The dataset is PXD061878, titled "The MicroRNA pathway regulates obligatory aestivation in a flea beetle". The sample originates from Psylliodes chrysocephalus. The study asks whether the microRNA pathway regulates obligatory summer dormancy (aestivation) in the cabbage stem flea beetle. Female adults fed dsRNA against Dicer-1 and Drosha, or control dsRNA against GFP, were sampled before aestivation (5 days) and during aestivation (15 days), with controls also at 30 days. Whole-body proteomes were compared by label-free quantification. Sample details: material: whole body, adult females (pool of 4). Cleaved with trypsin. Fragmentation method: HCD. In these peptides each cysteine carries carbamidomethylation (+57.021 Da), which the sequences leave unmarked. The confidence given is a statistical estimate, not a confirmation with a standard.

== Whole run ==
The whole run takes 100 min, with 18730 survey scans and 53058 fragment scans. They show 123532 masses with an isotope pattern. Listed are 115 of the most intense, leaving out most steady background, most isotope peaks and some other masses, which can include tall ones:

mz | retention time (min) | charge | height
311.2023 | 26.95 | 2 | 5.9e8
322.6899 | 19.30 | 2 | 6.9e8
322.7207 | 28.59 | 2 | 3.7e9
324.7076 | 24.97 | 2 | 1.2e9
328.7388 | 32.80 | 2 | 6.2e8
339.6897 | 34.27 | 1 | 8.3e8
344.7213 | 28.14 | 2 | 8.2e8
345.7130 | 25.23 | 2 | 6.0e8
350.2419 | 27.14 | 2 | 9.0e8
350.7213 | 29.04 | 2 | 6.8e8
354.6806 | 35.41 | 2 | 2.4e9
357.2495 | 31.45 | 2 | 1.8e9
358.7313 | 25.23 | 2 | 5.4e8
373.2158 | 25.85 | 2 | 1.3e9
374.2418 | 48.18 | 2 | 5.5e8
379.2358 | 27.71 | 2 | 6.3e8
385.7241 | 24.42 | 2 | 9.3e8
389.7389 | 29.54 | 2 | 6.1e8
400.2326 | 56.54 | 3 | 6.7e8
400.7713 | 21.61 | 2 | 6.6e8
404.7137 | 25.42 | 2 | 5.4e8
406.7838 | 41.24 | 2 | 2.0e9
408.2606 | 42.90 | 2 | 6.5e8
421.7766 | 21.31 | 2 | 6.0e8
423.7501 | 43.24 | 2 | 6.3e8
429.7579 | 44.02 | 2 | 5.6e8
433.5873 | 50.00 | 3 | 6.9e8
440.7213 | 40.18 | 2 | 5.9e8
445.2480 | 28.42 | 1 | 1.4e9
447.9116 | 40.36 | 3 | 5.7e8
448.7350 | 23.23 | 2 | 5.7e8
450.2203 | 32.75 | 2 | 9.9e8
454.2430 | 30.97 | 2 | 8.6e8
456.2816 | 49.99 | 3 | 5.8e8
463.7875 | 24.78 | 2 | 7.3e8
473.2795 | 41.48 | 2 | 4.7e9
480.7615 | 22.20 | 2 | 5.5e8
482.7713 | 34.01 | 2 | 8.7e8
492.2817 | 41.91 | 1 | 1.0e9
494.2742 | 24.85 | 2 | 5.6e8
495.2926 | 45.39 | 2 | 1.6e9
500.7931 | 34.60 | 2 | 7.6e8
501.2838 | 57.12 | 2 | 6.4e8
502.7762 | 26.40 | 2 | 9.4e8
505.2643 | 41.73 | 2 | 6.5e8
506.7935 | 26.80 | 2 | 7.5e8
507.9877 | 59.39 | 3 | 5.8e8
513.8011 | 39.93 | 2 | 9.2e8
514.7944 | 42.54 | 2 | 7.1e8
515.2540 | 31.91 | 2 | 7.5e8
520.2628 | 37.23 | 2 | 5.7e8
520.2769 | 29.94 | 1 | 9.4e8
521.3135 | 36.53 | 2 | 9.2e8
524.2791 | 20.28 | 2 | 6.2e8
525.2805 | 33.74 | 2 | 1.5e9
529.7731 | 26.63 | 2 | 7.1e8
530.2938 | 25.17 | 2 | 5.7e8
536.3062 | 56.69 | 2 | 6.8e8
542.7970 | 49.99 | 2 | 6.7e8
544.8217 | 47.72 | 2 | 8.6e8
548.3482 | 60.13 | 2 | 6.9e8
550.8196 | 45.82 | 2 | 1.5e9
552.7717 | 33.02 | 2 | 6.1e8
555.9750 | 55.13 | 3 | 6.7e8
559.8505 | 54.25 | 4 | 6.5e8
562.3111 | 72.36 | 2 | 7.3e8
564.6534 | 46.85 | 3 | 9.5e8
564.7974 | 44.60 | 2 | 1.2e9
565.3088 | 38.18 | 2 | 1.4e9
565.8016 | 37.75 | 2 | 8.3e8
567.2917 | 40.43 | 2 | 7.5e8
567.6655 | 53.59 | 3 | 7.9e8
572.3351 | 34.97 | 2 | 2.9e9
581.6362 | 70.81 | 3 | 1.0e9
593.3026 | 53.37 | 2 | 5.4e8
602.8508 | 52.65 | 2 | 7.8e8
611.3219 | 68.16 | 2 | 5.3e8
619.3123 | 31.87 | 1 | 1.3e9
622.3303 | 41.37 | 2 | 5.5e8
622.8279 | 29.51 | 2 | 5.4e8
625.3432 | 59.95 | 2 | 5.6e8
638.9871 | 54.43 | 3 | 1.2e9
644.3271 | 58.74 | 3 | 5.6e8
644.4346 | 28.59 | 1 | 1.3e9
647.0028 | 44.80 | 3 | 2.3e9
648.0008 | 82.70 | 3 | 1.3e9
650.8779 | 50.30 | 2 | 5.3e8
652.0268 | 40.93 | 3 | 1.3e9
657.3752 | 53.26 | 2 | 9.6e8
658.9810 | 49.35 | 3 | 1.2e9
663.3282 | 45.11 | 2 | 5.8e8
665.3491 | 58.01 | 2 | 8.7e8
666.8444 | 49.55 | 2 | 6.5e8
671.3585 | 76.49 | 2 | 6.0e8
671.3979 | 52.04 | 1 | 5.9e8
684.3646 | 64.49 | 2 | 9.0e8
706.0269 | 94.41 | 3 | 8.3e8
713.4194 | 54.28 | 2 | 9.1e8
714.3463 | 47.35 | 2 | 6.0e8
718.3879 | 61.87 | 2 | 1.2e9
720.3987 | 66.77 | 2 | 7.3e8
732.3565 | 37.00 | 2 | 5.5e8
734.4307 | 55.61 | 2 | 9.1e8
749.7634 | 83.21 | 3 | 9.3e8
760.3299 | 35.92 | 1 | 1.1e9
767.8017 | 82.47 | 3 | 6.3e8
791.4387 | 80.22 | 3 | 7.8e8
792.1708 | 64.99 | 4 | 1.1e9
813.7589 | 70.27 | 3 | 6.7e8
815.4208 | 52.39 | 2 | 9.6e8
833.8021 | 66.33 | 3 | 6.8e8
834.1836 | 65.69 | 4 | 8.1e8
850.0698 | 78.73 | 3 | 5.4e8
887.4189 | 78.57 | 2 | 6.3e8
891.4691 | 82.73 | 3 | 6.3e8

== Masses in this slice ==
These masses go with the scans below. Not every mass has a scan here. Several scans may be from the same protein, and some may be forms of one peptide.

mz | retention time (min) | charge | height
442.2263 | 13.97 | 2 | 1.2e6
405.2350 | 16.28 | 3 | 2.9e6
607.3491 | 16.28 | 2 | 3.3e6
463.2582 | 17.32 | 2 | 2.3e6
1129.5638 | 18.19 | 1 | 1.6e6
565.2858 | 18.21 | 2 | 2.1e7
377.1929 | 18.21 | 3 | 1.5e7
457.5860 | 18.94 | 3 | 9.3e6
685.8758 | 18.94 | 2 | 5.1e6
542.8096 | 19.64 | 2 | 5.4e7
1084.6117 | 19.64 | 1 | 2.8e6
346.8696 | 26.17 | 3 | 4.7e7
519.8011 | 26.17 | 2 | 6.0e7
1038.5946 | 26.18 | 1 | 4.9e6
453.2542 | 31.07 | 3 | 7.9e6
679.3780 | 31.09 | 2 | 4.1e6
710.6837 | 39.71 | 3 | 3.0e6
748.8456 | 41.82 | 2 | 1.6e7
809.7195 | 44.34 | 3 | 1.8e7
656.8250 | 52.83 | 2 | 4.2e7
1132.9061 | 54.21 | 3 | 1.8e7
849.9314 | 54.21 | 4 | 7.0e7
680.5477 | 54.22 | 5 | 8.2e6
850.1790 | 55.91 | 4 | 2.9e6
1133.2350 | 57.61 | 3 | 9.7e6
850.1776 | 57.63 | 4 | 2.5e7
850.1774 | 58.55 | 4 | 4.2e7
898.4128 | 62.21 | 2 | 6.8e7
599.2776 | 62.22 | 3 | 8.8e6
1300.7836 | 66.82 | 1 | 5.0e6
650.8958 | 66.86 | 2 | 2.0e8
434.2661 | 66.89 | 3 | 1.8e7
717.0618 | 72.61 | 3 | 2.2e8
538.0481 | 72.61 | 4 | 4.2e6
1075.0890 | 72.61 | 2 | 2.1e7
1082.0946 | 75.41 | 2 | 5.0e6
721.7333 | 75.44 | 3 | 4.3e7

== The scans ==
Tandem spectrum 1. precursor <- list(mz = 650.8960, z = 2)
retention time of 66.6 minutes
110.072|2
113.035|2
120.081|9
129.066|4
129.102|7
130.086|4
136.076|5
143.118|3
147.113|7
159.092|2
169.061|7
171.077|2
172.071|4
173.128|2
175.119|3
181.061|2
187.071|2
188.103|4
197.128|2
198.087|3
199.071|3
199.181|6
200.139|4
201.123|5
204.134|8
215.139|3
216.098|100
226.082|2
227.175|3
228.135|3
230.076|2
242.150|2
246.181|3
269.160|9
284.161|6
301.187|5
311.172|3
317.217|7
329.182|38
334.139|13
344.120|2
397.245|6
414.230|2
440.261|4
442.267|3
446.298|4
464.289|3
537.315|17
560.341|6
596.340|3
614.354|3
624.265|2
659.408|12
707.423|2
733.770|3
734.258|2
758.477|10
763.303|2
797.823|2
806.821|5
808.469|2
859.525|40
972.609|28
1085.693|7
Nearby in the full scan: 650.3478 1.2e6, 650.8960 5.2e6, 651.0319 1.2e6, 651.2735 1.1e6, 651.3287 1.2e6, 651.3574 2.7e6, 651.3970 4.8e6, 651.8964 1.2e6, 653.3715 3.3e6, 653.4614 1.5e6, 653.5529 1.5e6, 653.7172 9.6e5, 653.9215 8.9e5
Fragment annotation: 147.11 y1 | 246.18 y2 | 446.30 y4 | 560.34 y5 | 659.41 y6 | 758.48 y7 | 859.53 y8 | 972.61 y9 | 1085.69 y10 | 216.10 b2 | 329.18 b3 | 442.27 b4 | 129.10 y1-H2O | 130.09 y1-NH3 | 198.09 b2-H2O | 199.07 b2-NH3 | 311.17 b3-H2O | 188.10 a2 | 301.19 a3 | 173.13 TV-CO internal | 197.13 IT-H2O internal | 199.18 II-CO internal | 200.14 NI-CO internal | 201.12 TV internal | 215.14 IT internal | 227.18 II internal | 228.14 NI internal
Interpretation: TNIITVVNSLVK (high)
From: Apolipophorin (PSYICH_LOCUS3168, A0A9P0CET2)

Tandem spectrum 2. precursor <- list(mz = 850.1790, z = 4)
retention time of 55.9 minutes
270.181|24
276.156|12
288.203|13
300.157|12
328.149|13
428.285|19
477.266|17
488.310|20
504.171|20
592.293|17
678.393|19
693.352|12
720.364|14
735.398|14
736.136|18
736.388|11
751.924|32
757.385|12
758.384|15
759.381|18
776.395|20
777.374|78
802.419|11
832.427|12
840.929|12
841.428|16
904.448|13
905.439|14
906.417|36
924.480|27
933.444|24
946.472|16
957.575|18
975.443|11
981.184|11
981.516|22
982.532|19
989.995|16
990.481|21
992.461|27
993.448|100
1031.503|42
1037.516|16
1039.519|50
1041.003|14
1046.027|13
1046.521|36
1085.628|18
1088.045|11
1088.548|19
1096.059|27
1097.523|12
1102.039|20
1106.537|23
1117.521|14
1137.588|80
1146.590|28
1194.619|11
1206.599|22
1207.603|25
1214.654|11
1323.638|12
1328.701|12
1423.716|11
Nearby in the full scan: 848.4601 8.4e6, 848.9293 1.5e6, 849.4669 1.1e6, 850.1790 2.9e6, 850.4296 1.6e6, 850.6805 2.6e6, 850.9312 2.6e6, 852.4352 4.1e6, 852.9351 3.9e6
Fragment annotation: 477.27 y5 | 592.29 y6 | 777.37 y8 | 906.42 y9 | 993.45 y10 | 1106.54 y11 | 270.18 b3 | 1039.52 b19^2+ | 693.35 b19^3+ | 1096.06 b20^2+ | 1146.59 b21^2+ | 802.42 b22^3+ | 975.44 y10-H2O | 1137.59 b21-H2O^2+ | 1194.62 b22-NH3^2+ | 300.16 IGE internal
Interpretation: VIGLNGNIGEERPHEIFSDLTISEGQN(+0.98)SGSVK (fairly high)
From: Apolipophorin (PSYICH_LOCUS3168, A0A9P0CET2)

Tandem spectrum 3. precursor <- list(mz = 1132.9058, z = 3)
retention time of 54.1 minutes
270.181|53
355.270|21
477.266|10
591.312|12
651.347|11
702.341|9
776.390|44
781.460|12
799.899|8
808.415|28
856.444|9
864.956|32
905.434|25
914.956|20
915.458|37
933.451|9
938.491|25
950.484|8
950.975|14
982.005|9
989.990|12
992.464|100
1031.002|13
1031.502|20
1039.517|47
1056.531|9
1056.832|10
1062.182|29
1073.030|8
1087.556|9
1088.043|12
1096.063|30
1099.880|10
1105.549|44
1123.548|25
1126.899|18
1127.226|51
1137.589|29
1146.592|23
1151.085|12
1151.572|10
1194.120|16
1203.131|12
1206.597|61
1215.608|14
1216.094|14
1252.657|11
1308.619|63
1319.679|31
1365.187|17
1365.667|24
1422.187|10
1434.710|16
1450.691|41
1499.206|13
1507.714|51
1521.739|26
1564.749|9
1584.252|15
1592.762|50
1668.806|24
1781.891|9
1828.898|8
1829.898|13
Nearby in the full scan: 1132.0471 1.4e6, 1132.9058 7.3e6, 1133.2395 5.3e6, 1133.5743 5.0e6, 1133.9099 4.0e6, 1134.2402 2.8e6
Compared with scan 2, this peptide measures about 0.99 Da lighter. The peaks in common include that scan's b3, b19^2+, b20^2+, b21^2+ and y5. Shifted by that mass: scan 2's y6 to 591.31, y8 to 776.39, y9 to 905.43, y10 to 992.46, y11 to 1105.55.
Fragment annotation: 477.27 y5 | 591.31 y6 | 776.39 y8 | 905.43 y9 | 992.46 y10 | 1105.55 y11 | 1206.60 y12 | 1319.68 y13 | 1434.71 y14 | 1521.74 y15 | 1668.81 y16 | 1781.89 y17 | 1073.03 y20^2+ | 1151.09 y21^2+ | 1215.61 y22^2+ | 1308.62 y24^2+ | 1365.19 y25^2+ | 1422.19 y26^2+ | 1450.69 y27^2+ | 1507.71 y28^2+ | 1592.76 y30^2+ | 1062.18 y30^3+ | 1099.88 y31^3+ | 270.18 b3 | 781.46 b8 | 1252.66 b12 | 808.42 b15^2+ | 864.96 b16^2+ | 938.49 b17^2+ | 982.01 b18^2+ | 1039.52 b19^2+ | 1096.06 b20^2+ | 1146.59 b21^2+ | 1203.13 b22^2+ | 702.34 y7-NH3 | 1499.21 y28-NH3^2+ | 1584.25 y30-NH3^2+ | 651.35 b7-NH3 | 950.48 b10-NH3 | 799.90 b15-NH3^2+ | 856.44 b16-NH3^2+ | 1031.00 b19-NH3^2+ | 1137.59 b21-H2O^2+ | 1194.12 b22-H2O^2+ | 1126.90 p-H2O^3+ | 1127.23 p-NH3^3+ | 1031.50 b19-NH3^2+ iso1
Interpretation: VIGLNGNIGEERPHEIFSDLTISEGQNSGSVK (high)
From: Apolipophorin (PSYICH_LOCUS3168, A0A9P0CET2)

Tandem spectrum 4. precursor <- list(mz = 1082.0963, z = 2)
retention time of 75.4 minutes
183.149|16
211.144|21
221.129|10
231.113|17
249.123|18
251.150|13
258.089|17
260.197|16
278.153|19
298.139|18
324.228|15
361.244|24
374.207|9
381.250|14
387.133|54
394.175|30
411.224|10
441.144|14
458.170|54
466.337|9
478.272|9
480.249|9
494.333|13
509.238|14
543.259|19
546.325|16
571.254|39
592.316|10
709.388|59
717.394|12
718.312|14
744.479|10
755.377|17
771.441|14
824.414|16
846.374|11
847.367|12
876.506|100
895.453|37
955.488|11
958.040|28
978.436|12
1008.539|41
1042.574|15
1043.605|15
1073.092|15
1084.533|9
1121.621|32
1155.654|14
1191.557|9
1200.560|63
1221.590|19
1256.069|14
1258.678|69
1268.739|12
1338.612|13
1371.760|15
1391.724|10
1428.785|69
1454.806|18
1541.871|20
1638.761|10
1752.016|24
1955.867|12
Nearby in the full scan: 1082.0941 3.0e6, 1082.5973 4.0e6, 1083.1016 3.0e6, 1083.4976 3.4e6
Fragment annotation: nothing assigned
Interpretation: unknown

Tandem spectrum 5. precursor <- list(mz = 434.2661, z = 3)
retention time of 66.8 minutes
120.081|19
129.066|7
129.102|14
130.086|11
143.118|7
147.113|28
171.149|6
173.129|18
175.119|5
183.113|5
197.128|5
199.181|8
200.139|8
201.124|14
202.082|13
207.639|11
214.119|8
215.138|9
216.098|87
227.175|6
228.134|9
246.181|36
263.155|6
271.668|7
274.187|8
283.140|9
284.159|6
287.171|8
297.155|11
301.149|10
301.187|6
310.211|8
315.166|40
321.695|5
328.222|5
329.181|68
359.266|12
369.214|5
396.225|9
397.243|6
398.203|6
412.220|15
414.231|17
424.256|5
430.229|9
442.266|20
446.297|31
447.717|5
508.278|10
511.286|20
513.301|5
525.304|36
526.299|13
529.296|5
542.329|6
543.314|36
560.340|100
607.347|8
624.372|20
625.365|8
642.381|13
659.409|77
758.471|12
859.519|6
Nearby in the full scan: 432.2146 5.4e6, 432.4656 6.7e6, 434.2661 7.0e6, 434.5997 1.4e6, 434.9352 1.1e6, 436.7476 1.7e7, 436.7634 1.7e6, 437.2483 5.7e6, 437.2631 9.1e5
Same neutral mass as scan 1, at another charge and at about the same time. Shared peaks include scan 1's b4, y1, y2, y4, y5, y6, y7 and y8.
Fragment annotation: 147.11 y1 | 246.18 y2 | 359.27 y3 | 446.30 y4 | 560.34 y5 | 659.41 y6 | 758.47 y7 | 859.52 y8 | 216.10 b2 | 329.18 b3 | 442.27 b4 | 543.31 b5 | 642.38 b6 | 129.10 y1-H2O | 130.09 y1-NH3 | 215.14 y4-NH3^2+ | 542.33 y5-H2O | 271.67 y5-H2O^2+ | 321.70 y6-NH3^2+ | 424.26 b4-H2O | 525.30 b5-H2O | 624.37 b6-H2O | 301.19 a3 | 173.13 TV-CO internal | 183.11 TV-H2O internal | 199.18 II-CO internal | 200.14 NI-CO internal | 201.12 TV internal | 202.08 NS internal | 214.12 VN internal | 227.18 II internal | 228.13 NI internal | 283.14 VNS-H2O internal | 297.16 NSL-H2O internal | 301.15 VNS internal | 310.21 IIT-H2O internal | 315.17 NSL internal | 328.22 IIT internal
Interpretation: TNIITVVNSLVK (high)
From: Apolipophorin (PSYICH_LOCUS3168, A0A9P0CET2)

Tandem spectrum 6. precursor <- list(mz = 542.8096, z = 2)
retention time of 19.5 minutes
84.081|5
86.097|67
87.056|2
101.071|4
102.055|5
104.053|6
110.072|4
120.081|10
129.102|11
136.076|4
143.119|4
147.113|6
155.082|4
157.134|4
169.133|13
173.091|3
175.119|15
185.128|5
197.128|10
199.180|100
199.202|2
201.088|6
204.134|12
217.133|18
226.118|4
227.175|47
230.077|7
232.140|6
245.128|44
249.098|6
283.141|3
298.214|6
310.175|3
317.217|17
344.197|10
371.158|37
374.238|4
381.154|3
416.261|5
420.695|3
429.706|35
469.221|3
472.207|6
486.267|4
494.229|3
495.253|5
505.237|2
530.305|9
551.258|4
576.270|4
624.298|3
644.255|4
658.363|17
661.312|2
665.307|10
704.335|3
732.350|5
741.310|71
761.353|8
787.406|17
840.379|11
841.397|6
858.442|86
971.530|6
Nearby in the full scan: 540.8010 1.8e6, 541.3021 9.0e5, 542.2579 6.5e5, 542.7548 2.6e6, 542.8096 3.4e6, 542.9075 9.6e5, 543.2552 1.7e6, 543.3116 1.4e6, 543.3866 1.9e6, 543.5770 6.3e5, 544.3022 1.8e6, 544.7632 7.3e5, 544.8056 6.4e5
Fragment annotation: 175.12 y1 | 416.26 y4 | 530.31 y5 | 658.36 y6 | 787.41 y7 | 858.44 y8 | 971.53 y9 | 486.27 y9^2+ | 227.18 b2 | 298.21 b3 | 199.18 a2 | 157.13 IA-CO internal | 173.09 AE-CO internal | 185.13 IA internal | 201.09 AE internal | 86.10 imm. L/I | 87.06 imm. N | 101.07 imm. Q | 102.06 imm. E
Interpretation: IIAEQNGAIR (high)
From: Apolipophorin (PSYICH_LOCUS3168, A0A9P0CET2)
Probably co-isolated: FPVPGDCHR (2+), giving 245.13 b2 | 344.20 b3 | 472.21 y3 | 644.26 y5 | 741.31 y6 | 840.38 y7

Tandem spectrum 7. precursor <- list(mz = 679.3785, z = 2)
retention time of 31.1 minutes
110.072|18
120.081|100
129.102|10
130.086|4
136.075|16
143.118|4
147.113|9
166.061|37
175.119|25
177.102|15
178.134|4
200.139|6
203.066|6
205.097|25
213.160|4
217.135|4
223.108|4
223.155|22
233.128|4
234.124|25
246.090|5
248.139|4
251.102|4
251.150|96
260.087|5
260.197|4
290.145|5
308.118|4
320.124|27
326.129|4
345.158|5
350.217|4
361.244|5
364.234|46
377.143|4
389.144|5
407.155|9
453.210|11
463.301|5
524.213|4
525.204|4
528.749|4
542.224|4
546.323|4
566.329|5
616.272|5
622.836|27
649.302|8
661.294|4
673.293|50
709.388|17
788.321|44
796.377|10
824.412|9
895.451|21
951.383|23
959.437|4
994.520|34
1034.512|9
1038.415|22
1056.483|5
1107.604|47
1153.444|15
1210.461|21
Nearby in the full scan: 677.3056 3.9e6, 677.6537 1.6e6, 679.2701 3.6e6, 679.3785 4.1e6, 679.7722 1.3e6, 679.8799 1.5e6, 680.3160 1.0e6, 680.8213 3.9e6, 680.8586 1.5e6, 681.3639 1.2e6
Fragment annotation: 147.11 y1 | 260.20 y2 | 361.24 y3 | 546.32 y5 | 709.39 y6 | 824.41 y7 | 895.45 y8 | 994.52 y9 | 1107.60 y10 | 622.84 y11^2+ | 251.15 b2 | 364.23 b3 | 463.30 b4 | 129.10 y1-H2O | 130.09 y1-NH3 | 223.16 a2 | 350.22 HLV internal | 407.16 ADYG internal | 110.07 imm. H | 136.08 imm. Y
Interpretation: IHLVADYGQTLK (high)
From: Apolipophorin (PSYICH_LOCUS3168, A0A9P0CET2)

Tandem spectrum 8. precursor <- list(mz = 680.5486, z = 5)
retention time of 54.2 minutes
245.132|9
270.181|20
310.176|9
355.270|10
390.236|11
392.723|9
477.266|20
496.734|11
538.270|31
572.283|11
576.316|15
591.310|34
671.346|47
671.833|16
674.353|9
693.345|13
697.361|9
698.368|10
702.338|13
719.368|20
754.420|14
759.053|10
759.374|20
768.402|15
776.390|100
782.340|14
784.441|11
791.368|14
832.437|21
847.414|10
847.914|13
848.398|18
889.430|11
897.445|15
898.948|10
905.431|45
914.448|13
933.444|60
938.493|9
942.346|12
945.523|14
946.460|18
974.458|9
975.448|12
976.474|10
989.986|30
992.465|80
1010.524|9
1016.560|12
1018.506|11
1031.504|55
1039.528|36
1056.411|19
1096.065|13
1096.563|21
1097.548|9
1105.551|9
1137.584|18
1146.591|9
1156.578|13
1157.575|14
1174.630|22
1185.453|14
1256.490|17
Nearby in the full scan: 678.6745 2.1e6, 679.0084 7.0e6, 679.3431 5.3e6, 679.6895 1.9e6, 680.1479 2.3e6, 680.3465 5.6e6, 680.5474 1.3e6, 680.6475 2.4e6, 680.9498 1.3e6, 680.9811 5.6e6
Fragment annotation: 390.24 y4 | 477.27 y5 | 591.31 y6 | 719.37 y7 | 776.39 y8 | 905.43 y9 | 992.47 y10 | 496.73 y10^2+ | 1105.55 y11 | 270.18 b3 | 1096.56 b11 | 938.49 b17^2+ | 1039.53 b19^2+ | 693.35 b19^3+ | 1096.07 b20^2+ | 1146.59 b21^2+ | 702.34 y7-NH3 | 759.37 y8-NH3 | 974.46 y10-H2O | 975.45 y10-NH3 | 1137.58 b21-H2O^2+
Interpretation: VIGLNGNIGEERPHEIFSDLTISEGQNSGSVK at M+2 (fairly high)
From: Apolipophorin (PSYICH_LOCUS3168, A0A9P0CET2)

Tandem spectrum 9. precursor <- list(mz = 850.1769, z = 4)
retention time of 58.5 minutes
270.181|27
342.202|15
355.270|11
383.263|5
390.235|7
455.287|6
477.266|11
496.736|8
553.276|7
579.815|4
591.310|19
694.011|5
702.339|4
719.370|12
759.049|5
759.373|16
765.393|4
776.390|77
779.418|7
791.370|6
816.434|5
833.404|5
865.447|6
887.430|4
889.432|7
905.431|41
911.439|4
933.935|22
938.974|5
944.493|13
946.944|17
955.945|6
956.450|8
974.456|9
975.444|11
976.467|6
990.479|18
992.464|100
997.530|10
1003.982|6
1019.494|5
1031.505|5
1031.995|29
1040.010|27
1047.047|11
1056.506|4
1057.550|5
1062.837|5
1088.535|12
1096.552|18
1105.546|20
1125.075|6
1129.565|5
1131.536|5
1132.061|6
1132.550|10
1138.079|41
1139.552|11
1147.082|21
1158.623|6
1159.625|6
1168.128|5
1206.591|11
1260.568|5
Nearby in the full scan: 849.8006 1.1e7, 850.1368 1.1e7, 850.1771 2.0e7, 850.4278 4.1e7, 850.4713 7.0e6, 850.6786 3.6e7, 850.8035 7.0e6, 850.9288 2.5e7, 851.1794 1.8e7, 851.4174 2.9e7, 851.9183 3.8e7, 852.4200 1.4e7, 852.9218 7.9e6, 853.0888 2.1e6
Fragment annotation: 390.24 y4 | 477.27 y5 | 591.31 y6 | 719.37 y7 | 776.39 y8 | 905.43 y9 | 992.46 y10 | 496.74 y10^2+ | 1105.55 y11 | 553.28 y11^2+ | 1206.59 y12 | 270.18 b3 | 383.26 b4 | 865.45 b16^2+ | 938.97 b17^2+ | 1040.01 b19^2+ | 1096.55 b20^2+ | 1147.08 b21^2+ | 702.34 y7-NH3 | 974.46 y10-H2O | 975.44 y10-NH3 | 1031.51 b19-NH3^2+ | 1138.08 b21-H2O^2+ | 355.27 a4
Interpretation: VIGLN(+0.98)GNIGEERPHEIFSDLTISEGQNSGSVK (very low) / VIGLNGN(+0.98)IGEERPHEIFSDLTISEGQNSGSVK (very low)
The doubt is over which residue is modified.
From: Apolipophorin (PSYICH_LOCUS3168, A0A9P0CET2), if the peptide is right

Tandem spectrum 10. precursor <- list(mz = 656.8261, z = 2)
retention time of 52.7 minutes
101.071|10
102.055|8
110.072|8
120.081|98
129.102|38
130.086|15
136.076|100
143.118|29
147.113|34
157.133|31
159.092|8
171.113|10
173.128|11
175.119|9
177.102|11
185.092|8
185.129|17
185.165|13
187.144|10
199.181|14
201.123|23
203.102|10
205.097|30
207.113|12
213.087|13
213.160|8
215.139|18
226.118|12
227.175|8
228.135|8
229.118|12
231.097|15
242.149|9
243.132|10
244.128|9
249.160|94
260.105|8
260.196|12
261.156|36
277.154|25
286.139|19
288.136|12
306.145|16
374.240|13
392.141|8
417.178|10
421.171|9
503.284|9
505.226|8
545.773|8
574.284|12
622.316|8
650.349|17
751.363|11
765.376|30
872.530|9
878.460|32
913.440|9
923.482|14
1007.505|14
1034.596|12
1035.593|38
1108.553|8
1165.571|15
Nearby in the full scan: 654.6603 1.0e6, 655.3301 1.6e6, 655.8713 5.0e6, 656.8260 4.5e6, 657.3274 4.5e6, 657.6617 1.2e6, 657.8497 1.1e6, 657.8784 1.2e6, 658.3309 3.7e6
Fragment annotation: 147.11 y1 | 261.16 y2 | 374.24 y3 | 503.28 y4 | 650.35 y5 | 765.38 y6 | 878.46 y7 | 1007.51 y8 | 1108.55 y9 | 1165.57 y10 | 205.10 b2 | 306.15 b3 | 129.10 y1-H2O | 130.09 y1-NH3 | 244.13 y2-NH3 | 545.77 y9-H2O^2+ | 574.28 y10-H2O^2+ | 288.14 b3-H2O | 417.18 b4-H2O | 177.10 a2 | 505.23 ELDF internal | 102.06 imm. E | 120.08 imm. F
Interpretation: FGTELDFEINK (high)
From: Apolipophorin (PSYICH_LOCUS3168, A0A9P0CET2)

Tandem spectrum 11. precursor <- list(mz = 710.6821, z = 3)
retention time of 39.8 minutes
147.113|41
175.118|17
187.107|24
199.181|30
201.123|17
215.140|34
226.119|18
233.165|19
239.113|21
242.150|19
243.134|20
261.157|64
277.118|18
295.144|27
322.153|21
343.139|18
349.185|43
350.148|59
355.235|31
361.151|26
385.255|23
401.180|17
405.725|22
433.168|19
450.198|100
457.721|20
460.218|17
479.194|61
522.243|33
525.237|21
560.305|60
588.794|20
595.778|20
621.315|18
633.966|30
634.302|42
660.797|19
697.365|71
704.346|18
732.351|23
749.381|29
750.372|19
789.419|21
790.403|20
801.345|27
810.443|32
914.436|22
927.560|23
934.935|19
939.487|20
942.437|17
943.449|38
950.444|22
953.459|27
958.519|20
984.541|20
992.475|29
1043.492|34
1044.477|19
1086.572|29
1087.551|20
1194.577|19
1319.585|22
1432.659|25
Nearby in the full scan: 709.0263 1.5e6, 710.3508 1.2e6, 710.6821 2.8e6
Fragment annotation: 147.11 y1 | 261.16 y2 | 560.31 y5 | 697.37 y6 | 349.19 y6^2+ | 810.44 y7 | 405.73 y7^2+ | 939.49 y8 | 1086.57 y9 | 950.44 y16^2+ | 633.97 y16^3+ | 801.35 b7 | 401.18 b7^2+ | 914.44 b8 | 457.72 b8^2+ | 1043.49 b9 | 522.24 b9^2+ | 595.78 b10^2+ | 1319.59 b11 | 1432.66 b12 | 934.94 b16^2+ | 992.48 y17-NH3^2+ | 704.35 p-H2O^3+ | 634.30 y16^3+ iso1
Interpretation: KTHGDFDLEFEIHGLENK at M+1 (high)
From: Apolipophorin (PSYICH_LOCUS3168, A0A9P0CET2)

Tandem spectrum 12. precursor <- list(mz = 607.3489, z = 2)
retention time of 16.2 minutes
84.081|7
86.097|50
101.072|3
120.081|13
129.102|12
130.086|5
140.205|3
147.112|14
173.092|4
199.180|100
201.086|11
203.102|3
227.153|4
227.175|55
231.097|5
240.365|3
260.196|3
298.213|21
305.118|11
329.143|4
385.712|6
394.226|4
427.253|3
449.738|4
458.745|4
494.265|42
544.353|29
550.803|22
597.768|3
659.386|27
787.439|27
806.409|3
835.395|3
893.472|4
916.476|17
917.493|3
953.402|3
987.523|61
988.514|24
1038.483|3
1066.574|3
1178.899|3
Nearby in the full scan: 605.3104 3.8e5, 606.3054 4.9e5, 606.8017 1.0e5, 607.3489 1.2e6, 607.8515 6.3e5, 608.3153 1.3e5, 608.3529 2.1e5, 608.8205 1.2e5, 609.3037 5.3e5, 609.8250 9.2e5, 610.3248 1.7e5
Relative to scan 6, the neutral mass is about 129.08 Da heavier. Shared peaks include scan 6's b2 and b3. Shifted by that mass, divided by the ion's charge: that scan's y5 to 659.39 (y6 here), y6 to 787.44 (y7 here), y7 to 916.48 (y8 here), y8 to 987.52 (y9 here), y9^2+ to 550.80 (y10^2+ here).
Fragment annotation: 147.11 y1 | 544.35 y5 | 659.39 y6 | 787.44 y7 | 394.23 y7^2+ | 916.48 y8 | 458.75 y8^2+ | 987.52 y9 | 494.27 y9^2+ | 550.80 y10^2+ | 227.18 b2 | 298.21 b3 | 427.25 b4 | 129.10 y1-H2O | 130.09 y1-NH3 | 385.71 y7-NH3^2+ | 449.74 y8-H2O^2+ | 893.47 b9-H2O | 199.18 a2 | 173.09 AE-CO internal | 201.09 AE internal | 329.14 AEQ internal | 84.08 imm. K-NH3 | 86.10 imm. L/I | 101.07 imm. Q
Interpretation: IIAEQN(+0.98)GAIRK (high)
From: Apolipophorin (PSYICH_LOCUS3168, A0A9P0CET2)

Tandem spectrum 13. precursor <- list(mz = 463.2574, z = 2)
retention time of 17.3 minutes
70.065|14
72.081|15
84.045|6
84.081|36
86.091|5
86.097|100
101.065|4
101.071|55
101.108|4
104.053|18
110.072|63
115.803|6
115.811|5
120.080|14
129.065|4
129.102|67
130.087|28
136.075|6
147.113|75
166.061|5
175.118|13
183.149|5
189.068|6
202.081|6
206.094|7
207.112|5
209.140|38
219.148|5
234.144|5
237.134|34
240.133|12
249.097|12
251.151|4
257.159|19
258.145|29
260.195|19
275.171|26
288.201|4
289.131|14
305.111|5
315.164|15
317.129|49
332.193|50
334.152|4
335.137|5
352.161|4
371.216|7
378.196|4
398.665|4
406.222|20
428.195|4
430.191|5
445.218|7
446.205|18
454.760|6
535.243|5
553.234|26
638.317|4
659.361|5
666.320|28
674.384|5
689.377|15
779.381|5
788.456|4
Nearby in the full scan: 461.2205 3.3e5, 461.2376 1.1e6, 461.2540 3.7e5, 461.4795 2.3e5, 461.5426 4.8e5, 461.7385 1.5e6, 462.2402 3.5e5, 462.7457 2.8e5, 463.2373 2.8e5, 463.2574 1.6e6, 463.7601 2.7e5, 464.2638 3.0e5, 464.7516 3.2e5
Fragment annotation: 147.11 y1 | 260.20 y2 | 689.38 y6 | 788.46 y7 | 237.13 b2 | 352.16 b3 | 553.23 b5 | 666.32 b6 | 129.10 y1-H2O | 130.09 y1-NH3 | 334.15 b3-H2O | 209.14 a2 | 202.08 SN internal | 315.16 SNL internal | 430.19 DSNL internal | 72.08 imm. V | 84.08 imm. K-NH3 | 86.10 imm. L/I | 101.11 imm. K | 110.07 imm. H
Interpretation: HVDSNLLK (high)
From: Apolipophorin (PSYICH_LOCUS3168, A0A9P0CET2)

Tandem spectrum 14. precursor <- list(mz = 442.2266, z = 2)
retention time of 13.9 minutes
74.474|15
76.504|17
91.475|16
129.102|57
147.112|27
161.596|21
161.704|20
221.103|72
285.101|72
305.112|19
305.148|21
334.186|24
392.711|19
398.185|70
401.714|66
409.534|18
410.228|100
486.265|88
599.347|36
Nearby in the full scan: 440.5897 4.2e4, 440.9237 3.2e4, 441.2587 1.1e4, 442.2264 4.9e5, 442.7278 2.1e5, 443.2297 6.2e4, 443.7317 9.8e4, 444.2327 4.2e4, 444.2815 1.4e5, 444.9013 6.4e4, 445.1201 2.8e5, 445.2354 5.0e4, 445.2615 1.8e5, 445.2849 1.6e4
Fragment annotation: 147.11 y1 | 486.27 y4 | 599.35 y5 | 285.10 b2 | 398.19 b3 | 129.10 y1-H2O | 221.10 b2-CH4SO | 334.19 b3-CH4SO | 410.23 p-CH4SO^2+
Interpretation: M(+15.99)HLPNQK (high)
From: Apolipophorin (PSYICH_LOCUS3168, A0A9P0CET2)

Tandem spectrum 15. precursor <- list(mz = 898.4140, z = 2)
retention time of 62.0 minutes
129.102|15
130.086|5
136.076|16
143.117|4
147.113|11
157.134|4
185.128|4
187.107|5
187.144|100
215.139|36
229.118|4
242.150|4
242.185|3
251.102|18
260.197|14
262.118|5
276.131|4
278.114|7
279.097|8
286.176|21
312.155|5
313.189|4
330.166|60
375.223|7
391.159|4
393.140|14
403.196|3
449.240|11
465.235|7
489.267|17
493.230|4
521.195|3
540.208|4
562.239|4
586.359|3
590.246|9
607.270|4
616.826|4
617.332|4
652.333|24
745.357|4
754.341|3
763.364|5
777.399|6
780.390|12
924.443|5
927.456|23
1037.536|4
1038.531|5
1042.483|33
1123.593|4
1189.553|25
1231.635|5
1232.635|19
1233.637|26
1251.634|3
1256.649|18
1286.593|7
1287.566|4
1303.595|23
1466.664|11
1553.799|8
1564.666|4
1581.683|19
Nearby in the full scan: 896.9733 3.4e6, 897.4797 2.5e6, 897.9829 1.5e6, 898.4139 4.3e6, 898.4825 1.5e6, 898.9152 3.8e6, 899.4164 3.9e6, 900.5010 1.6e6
Fragment annotation: 147.11 y1 | 260.20 y2 | 375.22 y3 | 489.27 y4 | 652.33 y5 | 780.39 y6 | 927.46 y7 | 1042.48 y8 | 1189.55 y9 | 1303.60 y10 | 1466.66 y11 | 1581.68 y12 | 215.14 b2 | 330.17 b3 | 493.23 b4 | 607.27 b5 | 754.34 b6 | 129.10 y1-H2O | 130.09 y1-NH3 | 242.19 y2-H2O | 763.36 y6-NH3 | 1564.67 y12-NH3 | 312.16 b3-H2O | 590.25 b5-NH3 | 187.14 a2 | 465.24 a4 | 229.12 LD internal | 251.10 DY-CO internal | 262.12 NF internal | 278.11 YN internal | 279.10 DY internal | 391.16 DFQ internal | 393.14 DYN internal | 521.20 QYND internal | 540.21 DYNF internal | 136.08 imm. Y
Interpretation: TLDYNFDFQYNDIK (high)
From: Apolipophorin (PSYICH_LOCUS3168, A0A9P0CET2)
Probably co-isolated: SVVYIPWSSTSPAALSK (2+), giving 187.11 b2 | 286.18 b3 | 449.24 b4 | 586.36 y6 | 1231.64 y12

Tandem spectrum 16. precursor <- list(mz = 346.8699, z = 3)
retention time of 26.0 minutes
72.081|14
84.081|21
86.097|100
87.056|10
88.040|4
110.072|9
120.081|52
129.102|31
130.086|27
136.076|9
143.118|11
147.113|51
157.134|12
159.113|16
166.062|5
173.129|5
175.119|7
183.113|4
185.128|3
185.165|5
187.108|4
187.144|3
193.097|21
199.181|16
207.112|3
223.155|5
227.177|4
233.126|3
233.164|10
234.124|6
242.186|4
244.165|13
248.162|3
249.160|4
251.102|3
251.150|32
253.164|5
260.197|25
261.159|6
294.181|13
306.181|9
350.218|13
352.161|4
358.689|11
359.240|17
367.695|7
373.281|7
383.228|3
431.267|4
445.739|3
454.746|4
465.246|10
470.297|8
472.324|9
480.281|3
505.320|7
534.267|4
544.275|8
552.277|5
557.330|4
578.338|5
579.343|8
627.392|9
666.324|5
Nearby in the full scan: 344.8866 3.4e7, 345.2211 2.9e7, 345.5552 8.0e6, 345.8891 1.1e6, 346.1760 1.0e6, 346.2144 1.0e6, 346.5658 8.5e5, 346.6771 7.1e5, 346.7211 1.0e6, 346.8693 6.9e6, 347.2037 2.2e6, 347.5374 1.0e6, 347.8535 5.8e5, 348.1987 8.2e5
Compared with scan 13, the neutral mass is about 113.09 Da heavier. Recurring here: that scan's y1 and y2. Moved by the same mass: that scan's b2 to 350.22 (b3 here), b3 to 465.25 (b4 here), b5 to 666.32 (b6 here).
Fragment annotation: 147.11 y1 | 260.20 y2 | 373.28 y3 | 187.14 y3^2+ | 244.17 y4^2+ | 251.15 b2 | 350.22 b3 | 465.25 b4 | 233.13 b4^2+ | 552.28 b5 | 666.32 b6 | 129.10 y1-H2O | 130.09 y1-NH3 | 242.19 y2-H2O | 470.30 y4-NH3 | 557.33 y5-NH3 | 454.75 y8-NH3^2+ | 534.27 b5-H2O | 223.16 a2 | 199.18 LL-CO internal | 227.18 LL internal | 352.16 HVD internal | 72.08 imm. V | 84.08 imm. K-NH3 | 86.10 imm. L/I | 87.06 imm. N | 88.04 imm. D | 110.07 imm. H
Interpretation: LHVDSNLLK (high)
From: Apolipophorin (PSYICH_LOCUS3168, A0A9P0CET2)

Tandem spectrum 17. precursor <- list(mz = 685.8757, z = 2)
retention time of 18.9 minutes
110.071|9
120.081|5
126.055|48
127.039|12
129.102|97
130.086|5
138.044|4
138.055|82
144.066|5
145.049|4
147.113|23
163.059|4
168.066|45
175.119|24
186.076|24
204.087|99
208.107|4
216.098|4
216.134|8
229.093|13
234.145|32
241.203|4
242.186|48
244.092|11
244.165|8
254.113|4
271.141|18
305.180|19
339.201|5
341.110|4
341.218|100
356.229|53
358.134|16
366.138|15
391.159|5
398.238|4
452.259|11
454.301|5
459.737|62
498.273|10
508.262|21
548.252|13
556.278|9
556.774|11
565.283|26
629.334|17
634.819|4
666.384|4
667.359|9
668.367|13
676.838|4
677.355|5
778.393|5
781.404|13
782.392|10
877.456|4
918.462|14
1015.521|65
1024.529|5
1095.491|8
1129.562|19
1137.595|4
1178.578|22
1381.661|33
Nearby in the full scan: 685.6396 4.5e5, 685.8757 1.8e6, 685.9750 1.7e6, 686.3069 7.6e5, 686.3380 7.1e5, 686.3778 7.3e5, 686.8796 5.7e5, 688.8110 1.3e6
Fragment annotation: 147.11 y1 | 234.15 y2 | 305.18 y3 | 666.38 y6 | 781.40 y7 | 918.46 y8 | 459.74 y8^2+ | 1015.52 y9 | 508.26 y9^2+ | 1129.56 y10 | 565.28 y10^2+ | 629.33 y11^2+ | 242.19 b2 | 356.23 b3 | 1137.60 b10 | 129.10 y1-H2O | 130.09 y1-NH3 | 216.13 y2-H2O | 556.28 y10-H2O^2+ | 556.77 y10-NH3^2+ | 339.20 b3-NH3 | 677.36 p-NH3^2+ | 110.07 imm. H | 120.08 imm. F
Interpretation: LKNPHDFTIASK (high)
From: Apolipophorin (PSYICH_LOCUS3168, A0A9P0CET2)

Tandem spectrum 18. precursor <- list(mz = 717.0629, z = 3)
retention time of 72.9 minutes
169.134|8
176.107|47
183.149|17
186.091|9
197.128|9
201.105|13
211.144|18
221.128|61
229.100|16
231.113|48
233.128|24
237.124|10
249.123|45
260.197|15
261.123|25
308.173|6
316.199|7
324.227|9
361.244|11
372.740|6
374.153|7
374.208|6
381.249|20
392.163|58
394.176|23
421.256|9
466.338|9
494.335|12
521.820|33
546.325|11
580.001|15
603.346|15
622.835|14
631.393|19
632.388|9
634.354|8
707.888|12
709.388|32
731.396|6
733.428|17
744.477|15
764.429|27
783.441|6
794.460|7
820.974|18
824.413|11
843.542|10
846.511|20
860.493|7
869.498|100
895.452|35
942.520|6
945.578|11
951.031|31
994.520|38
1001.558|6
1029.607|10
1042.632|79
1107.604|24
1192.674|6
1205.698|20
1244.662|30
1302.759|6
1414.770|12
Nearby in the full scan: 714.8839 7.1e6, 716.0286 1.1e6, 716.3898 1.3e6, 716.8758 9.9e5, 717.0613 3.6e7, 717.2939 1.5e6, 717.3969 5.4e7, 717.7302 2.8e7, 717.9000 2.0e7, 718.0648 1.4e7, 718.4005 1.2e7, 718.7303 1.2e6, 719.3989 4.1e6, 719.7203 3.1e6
Relative to scan 7, this peptide measures about 791.42 Da heavier. The peaks in common include scan 7's y3, y5, y6, y7, y8, y9, y10 and y11^2+.
Fragment annotation: 260.20 y2 | 361.24 y3 | 546.33 y5 | 709.39 y6 | 824.41 y7 | 895.45 y8 | 994.52 y9 | 1107.60 y10 | 1244.66 y11 | 622.84 y11^2+ | 1414.77 y13 | 707.89 y13^2+ | 764.43 y14^2+ | 820.97 y15^2+ | 869.50 y16^2+ | 580.00 y16^3+ | 951.03 y17^2+ | 634.35 y17^3+ | 1001.56 y18^2+ | 249.12 b2 | 860.49 y16-H2O^2+ | 942.52 y17-NH3^2+ | 231.11 b2-H2O | 394.18 b3-H2O | 221.13 a2 | 183.15 PL-CO internal | 211.14 PL internal | 233.13 YP-CO internal | 261.12 YP internal | 308.17 GIH internal | 324.23 PLL internal | 374.21 YPL internal | 381.25 PLLG internal | 421.26 LGIH internal | 494.34 PLLGI internal | 631.39 PLLGIH internal
Interpretation: FTYPLLGIHLVADYGQTLK (high)
From: Apolipophorin (PSYICH_LOCUS3168, A0A9P0CET2)

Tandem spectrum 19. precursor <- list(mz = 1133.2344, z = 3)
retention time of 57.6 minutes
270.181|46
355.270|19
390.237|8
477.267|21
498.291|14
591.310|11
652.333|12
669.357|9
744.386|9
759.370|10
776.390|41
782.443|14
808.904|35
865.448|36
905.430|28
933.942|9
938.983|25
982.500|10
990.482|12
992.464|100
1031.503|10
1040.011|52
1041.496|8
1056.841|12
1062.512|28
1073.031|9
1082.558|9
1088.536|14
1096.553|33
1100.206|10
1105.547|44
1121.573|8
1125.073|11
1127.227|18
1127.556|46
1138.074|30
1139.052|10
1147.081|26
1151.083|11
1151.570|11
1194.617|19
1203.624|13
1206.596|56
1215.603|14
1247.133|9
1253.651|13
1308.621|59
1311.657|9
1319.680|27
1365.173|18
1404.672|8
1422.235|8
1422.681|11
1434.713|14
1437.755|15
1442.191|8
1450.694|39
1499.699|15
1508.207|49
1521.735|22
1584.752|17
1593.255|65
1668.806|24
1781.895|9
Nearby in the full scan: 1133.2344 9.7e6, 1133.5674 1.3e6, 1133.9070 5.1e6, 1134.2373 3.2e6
Compared with scan 3, this peptide measures about 0.99 Da heavier. Recurring here: that scan's y16, y17, y20^2+, y21^2+, y22^2+, y24^2+, y25^2+ and y27^2+. Moved by the same mass, divided by the ion's charge: that scan's b8 to 782.44, b12 to 1253.65, b15^2+ to 808.90, b16^2+ to 865.45, b17^2+ to 938.98.
Fragment annotation: 390.24 y4 | 477.27 y5 | 591.31 y6 | 776.39 y8 | 905.43 y9 | 992.46 y10 | 1105.55 y11 | 1206.60 y12 | 1319.68 y13 | 1434.71 y14 | 1521.74 y15 | 1668.81 y16 | 1781.90 y17 | 1073.03 y20^2+ | 1151.08 y21^2+ | 1215.60 y22^2+ | 1308.62 y24^2+ | 1365.17 y25^2+ | 1450.69 y27^2+ | 1508.21 y28^2+ | 1593.26 y30^2+ | 1062.51 y30^3+ | 1100.21 y31^3+ | 270.18 b3 | 498.29 b5 | 669.36 b7 | 782.44 b8 | 1253.65 b12 | 744.39 b14^2+ | 808.90 b15^2+ | 865.45 b16^2+ | 938.98 b17^2+ | 982.50 b18^2+ | 1040.01 b19^2+ | 1096.55 b20^2+ | 1147.08 b21^2+ | 1203.62 b22^2+ | 1247.13 b23^2+ | 1311.66 b24^2+ | 759.37 y8-NH3 | 1442.19 y27-NH3^2+ | 1499.70 y28-NH3^2+ | 1584.75 y30-NH3^2+ | 652.33 b7-NH3 | 1031.50 b19-NH3^2+ | 1138.07 b21-H2O^2+ | 1194.62 b22-H2O^2+ | 1127.23 p-H2O^3+ | 1127.56 p-NH3^3+
Interpretation: VIGLN(+0.98)GNIGEERPHEIFSDLTISEGQNSGSVK (high)
From: Apolipophorin (PSYICH_LOCUS3168, A0A9P0CET2)

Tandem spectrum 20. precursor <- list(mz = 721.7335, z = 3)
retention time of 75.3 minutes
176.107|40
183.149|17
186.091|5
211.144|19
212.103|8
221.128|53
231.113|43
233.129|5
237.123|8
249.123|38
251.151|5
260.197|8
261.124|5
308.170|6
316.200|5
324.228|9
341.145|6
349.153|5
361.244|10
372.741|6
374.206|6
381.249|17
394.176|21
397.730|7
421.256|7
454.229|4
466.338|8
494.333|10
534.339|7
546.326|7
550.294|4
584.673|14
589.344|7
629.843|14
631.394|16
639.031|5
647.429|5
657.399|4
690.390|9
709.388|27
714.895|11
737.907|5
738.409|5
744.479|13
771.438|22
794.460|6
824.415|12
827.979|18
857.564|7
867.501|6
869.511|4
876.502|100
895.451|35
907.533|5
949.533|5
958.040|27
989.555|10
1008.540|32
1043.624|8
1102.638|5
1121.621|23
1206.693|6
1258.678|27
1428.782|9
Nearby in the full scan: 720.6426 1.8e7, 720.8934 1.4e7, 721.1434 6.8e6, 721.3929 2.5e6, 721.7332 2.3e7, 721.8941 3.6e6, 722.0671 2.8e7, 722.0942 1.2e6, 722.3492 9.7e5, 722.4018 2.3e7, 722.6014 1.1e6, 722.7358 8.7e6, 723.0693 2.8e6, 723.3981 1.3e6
Fragment annotation: nothing assigned
Interpretation: none found

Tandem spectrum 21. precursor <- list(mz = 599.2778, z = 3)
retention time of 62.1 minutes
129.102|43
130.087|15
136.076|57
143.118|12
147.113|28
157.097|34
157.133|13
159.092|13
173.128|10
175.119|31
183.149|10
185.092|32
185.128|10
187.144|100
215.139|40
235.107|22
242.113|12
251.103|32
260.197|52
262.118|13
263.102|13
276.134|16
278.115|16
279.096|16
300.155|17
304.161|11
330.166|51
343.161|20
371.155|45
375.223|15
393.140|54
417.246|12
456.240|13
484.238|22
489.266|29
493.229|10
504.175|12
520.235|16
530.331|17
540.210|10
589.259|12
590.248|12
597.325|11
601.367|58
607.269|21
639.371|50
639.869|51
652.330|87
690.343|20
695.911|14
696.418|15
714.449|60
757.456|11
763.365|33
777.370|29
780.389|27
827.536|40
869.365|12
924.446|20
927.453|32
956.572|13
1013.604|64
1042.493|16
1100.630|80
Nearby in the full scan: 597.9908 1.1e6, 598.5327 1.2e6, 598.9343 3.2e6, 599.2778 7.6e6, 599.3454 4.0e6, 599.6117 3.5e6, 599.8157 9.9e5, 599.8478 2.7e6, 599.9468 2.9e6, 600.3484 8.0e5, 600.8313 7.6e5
The same neutral mass as scan 15, in a different charge state and at about the same time. Recurring here: scan 15's b5, y1, y2, y3, y4, y5, y6 and y7.
Fragment annotation: 147.11 y1 | 260.20 y2 | 375.22 y3 | 489.27 y4 | 652.33 y5 | 780.39 y6 | 927.45 y7 | 215.14 b2 | 330.17 b3 | 493.23 b4 | 607.27 b5 | 869.37 b7 | 129.10 y1-H2O | 130.09 y1-NH3 | 763.37 y6-NH3 | 589.26 b5-H2O | 590.25 b5-NH3 | 187.14 a2 | 343.16 NDI internal | 393.14 DYN internal | 540.21 DYNF internal | 136.08 imm. Y
Interpretation: TLDYNFDFQYNDIK (high)
From: Apolipophorin (PSYICH_LOCUS3168, A0A9P0CET2)

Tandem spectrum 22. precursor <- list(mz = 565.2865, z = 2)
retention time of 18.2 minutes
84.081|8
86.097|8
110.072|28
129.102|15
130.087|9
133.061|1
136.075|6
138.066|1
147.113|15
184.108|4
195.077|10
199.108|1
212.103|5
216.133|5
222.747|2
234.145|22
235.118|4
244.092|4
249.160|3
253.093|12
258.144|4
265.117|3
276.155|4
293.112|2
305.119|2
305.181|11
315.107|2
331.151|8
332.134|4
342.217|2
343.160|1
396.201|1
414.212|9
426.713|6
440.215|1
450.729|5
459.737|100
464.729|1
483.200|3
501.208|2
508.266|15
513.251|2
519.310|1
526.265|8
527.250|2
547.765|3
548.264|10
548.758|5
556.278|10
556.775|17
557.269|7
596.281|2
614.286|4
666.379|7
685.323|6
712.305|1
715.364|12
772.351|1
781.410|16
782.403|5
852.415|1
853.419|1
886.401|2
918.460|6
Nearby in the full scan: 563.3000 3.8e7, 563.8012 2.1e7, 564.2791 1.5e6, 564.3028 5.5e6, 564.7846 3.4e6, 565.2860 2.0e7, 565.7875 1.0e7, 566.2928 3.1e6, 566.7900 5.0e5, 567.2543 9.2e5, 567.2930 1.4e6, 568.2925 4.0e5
Against scan 17, this peptide measures about 241.18 Da lighter. The peaks in common include scan 17's y1, y2, y3, y6, y7, y8, y8^2+ and y9^2+.
Fragment annotation: 147.11 y1 | 234.15 y2 | 305.18 y3 | 519.31 y5 | 666.38 y6 | 781.41 y7 | 918.46 y8 | 459.74 y8^2+ | 508.27 y9^2+ | 212.10 b2 | 712.31 b6 | 129.10 y1-H2O | 130.09 y1-NH3 | 216.13 y2-H2O | 450.73 y8-H2O^2+ | 195.08 b2-NH3 | 331.15 b3-H2O | 332.13 b3-NH3 | 184.11 a2 | 556.28 p-H2O^2+ | 556.78 p-NH3^2+ | 235.12 PH internal | 253.09 HD internal | 501.21 HDFT internal | 84.08 imm. K-NH3 | 86.10 imm. L/I | 110.07 imm. H
Interpretation: NPHDFTIASK (high)
From: Apolipophorin (PSYICH_LOCUS3168, A0A9P0CET2)

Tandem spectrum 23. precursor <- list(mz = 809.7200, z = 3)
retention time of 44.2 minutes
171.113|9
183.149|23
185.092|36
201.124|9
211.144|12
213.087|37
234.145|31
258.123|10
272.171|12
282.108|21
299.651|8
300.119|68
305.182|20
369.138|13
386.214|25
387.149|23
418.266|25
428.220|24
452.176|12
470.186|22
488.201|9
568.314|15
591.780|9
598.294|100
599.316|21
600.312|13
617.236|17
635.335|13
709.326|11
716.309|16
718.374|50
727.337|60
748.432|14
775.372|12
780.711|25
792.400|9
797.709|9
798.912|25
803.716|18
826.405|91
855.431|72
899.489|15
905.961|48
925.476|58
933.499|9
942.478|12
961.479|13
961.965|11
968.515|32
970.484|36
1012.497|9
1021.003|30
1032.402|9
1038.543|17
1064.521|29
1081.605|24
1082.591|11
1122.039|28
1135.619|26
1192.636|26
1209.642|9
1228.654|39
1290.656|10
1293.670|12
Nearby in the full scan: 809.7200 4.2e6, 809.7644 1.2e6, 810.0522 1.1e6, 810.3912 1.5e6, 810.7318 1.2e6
Fragment annotation: 234.15 y2 | 305.18 y3 | 418.27 y4 | 718.37 y7 | 855.43 y8 | 428.22 y8^2+ | 968.52 y9 | 1081.61 y10 | 798.91 y14^2+ | 905.96 y16^2+ | 970.48 y17^2+ | 1021.00 y18^2+ | 1064.52 y19^2+ | 1122.04 y20^2+ | 780.71 y21^3+ | 185.09 b2 | 300.12 b3 | 387.15 b4 | 488.20 b5 | 617.24 b6 | 716.31 b7 | 1032.40 b10 | 201.12 y4-NH3^2+ | 1192.64 y11-NH3 | 961.48 y17-H2O^2+ | 961.97 y17-NH3^2+ | 1012.50 y18-NH3^2+ | 282.11 b3-H2O | 369.14 b4-H2O | 470.19 b5-H2O | 803.72 p-H2O^3+ | 213.09 PD internal
Interpretation: SPDSTEVDSNWQLIHGQDLASK (high)
From: Apolipophorin (PSYICH_LOCUS3168, A0A9P0CET2)

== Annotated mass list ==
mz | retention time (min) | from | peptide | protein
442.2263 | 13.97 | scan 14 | M(+15.99)HLPNQK | Apolipophorin (A0A9P0CET2)
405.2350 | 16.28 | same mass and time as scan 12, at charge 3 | IIAEQN(+0.98)GAIRK | Apolipophorin (A0A9P0CET2)
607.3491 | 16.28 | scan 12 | IIAEQN(+0.98)GAIRK | Apolipophorin (A0A9P0CET2)
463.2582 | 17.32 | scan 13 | HVDSNLLK | Apolipophorin (A0A9P0CET2)
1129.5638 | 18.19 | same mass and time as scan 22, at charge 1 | NPHDFTIASK | Apolipophorin (A0A9P0CET2)
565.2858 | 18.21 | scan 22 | NPHDFTIASK | Apolipophorin (A0A9P0CET2)
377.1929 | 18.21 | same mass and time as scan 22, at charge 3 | NPHDFTIASK | Apolipophorin (A0A9P0CET2)
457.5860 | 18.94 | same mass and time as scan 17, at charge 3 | LKNPHDFTIASK | Apolipophorin (A0A9P0CET2)
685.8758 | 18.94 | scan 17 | LKNPHDFTIASK | Apolipophorin (A0A9P0CET2)
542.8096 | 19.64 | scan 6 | IIAEQNGAIR | Apolipophorin (A0A9P0CET2)
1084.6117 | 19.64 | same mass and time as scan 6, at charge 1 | IIAEQNGAIR | Apolipophorin (A0A9P0CET2)
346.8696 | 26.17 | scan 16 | LHVDSNLLK | Apolipophorin (A0A9P0CET2)
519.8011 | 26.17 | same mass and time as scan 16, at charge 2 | LHVDSNLLK | Apolipophorin (A0A9P0CET2)
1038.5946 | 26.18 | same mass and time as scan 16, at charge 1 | LHVDSNLLK | Apolipophorin (A0A9P0CET2)
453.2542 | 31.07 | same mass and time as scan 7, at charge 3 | IHLVADYGQTLK | Apolipophorin (A0A9P0CET2)
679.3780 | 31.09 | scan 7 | IHLVADYGQTLK | Apolipophorin (A0A9P0CET2)
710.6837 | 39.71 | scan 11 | KTHGDFDLEFEIHGLENK at M+1 | Apolipophorin (A0A9P0CET2)
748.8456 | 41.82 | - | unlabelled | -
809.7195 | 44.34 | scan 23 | SPDSTEVDSNWQLIHGQDLASK | Apolipophorin (A0A9P0CET2)
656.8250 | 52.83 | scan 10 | FGTELDFEINK | Apolipophorin (A0A9P0CET2)
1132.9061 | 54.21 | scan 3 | VIGLNGNIGEERPHEIFSDLTISEGQNSGSVK | Apolipophorin (A0A9P0CET2)
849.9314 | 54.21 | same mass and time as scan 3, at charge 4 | VIGLNGNIGEERPHEIFSDLTISEGQNSGSVK | Apolipophorin (A0A9P0CET2)
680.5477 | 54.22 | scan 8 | VIGLNGNIGEERPHEIFSDLTISEGQNSGSVK at M+2 | Apolipophorin (A0A9P0CET2)
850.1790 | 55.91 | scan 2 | VIGLNGNIGEERPHEIFSDLTISEGQN(+0.98)SGSVK | Apolipophorin (A0A9P0CET2)
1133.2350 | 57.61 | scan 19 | VIGLN(+0.98)GNIGEERPHEIFSDLTISEGQNSGSVK | Apolipophorin (A0A9P0CET2)
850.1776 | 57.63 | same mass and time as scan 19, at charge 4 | VIGLN(+0.98)GNIGEERPHEIFSDLTISEGQNSGSVK | Apolipophorin (A0A9P0CET2)
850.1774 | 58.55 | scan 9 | VIGLN(+0.98)GNIGEERPHEIFSDLTISEGQNSGSVK (only a guess) | Apolipophorin (A0A9P0CET2), if the peptide is right
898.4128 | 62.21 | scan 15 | TLDYNFDFQYNDIK | Apolipophorin (A0A9P0CET2)
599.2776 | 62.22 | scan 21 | TLDYNFDFQYNDIK | Apolipophorin (A0A9P0CET2)
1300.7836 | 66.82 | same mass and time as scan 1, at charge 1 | TNIITVVNSLVK | Apolipophorin (A0A9P0CET2)
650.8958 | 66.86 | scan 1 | TNIITVVNSLVK | Apolipophorin (A0A9P0CET2)
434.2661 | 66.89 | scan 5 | TNIITVVNSLVK | Apolipophorin (A0A9P0CET2)
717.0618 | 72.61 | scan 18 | FTYPLLGIHLVADYGQTLK | Apolipophorin (A0A9P0CET2)
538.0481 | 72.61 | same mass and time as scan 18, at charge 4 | FTYPLLGIHLVADYGQTLK | Apolipophorin (A0A9P0CET2)
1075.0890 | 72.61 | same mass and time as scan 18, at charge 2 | FTYPLLGIHLVADYGQTLK | Apolipophorin (A0A9P0CET2)
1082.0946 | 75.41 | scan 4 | unlabelled | -
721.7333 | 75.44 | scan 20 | unlabelled | -

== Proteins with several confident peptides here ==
- Scans 1, 2, 3, 5, 6, 7, 8, 10, 11, 12, 13, 14, 15, 16, 17, 18, 19, 21, 22 and 23: 15 peptides of Apolipophorin (PSYICH_LOCUS3168, A0A9P0CET2). These scans cover residues 1114-1124, 1132-1170, 1173-1181, 1205-1238, 1240-1251 and 1254-1315 of its 3356 residues. Scan 9 may belong here too.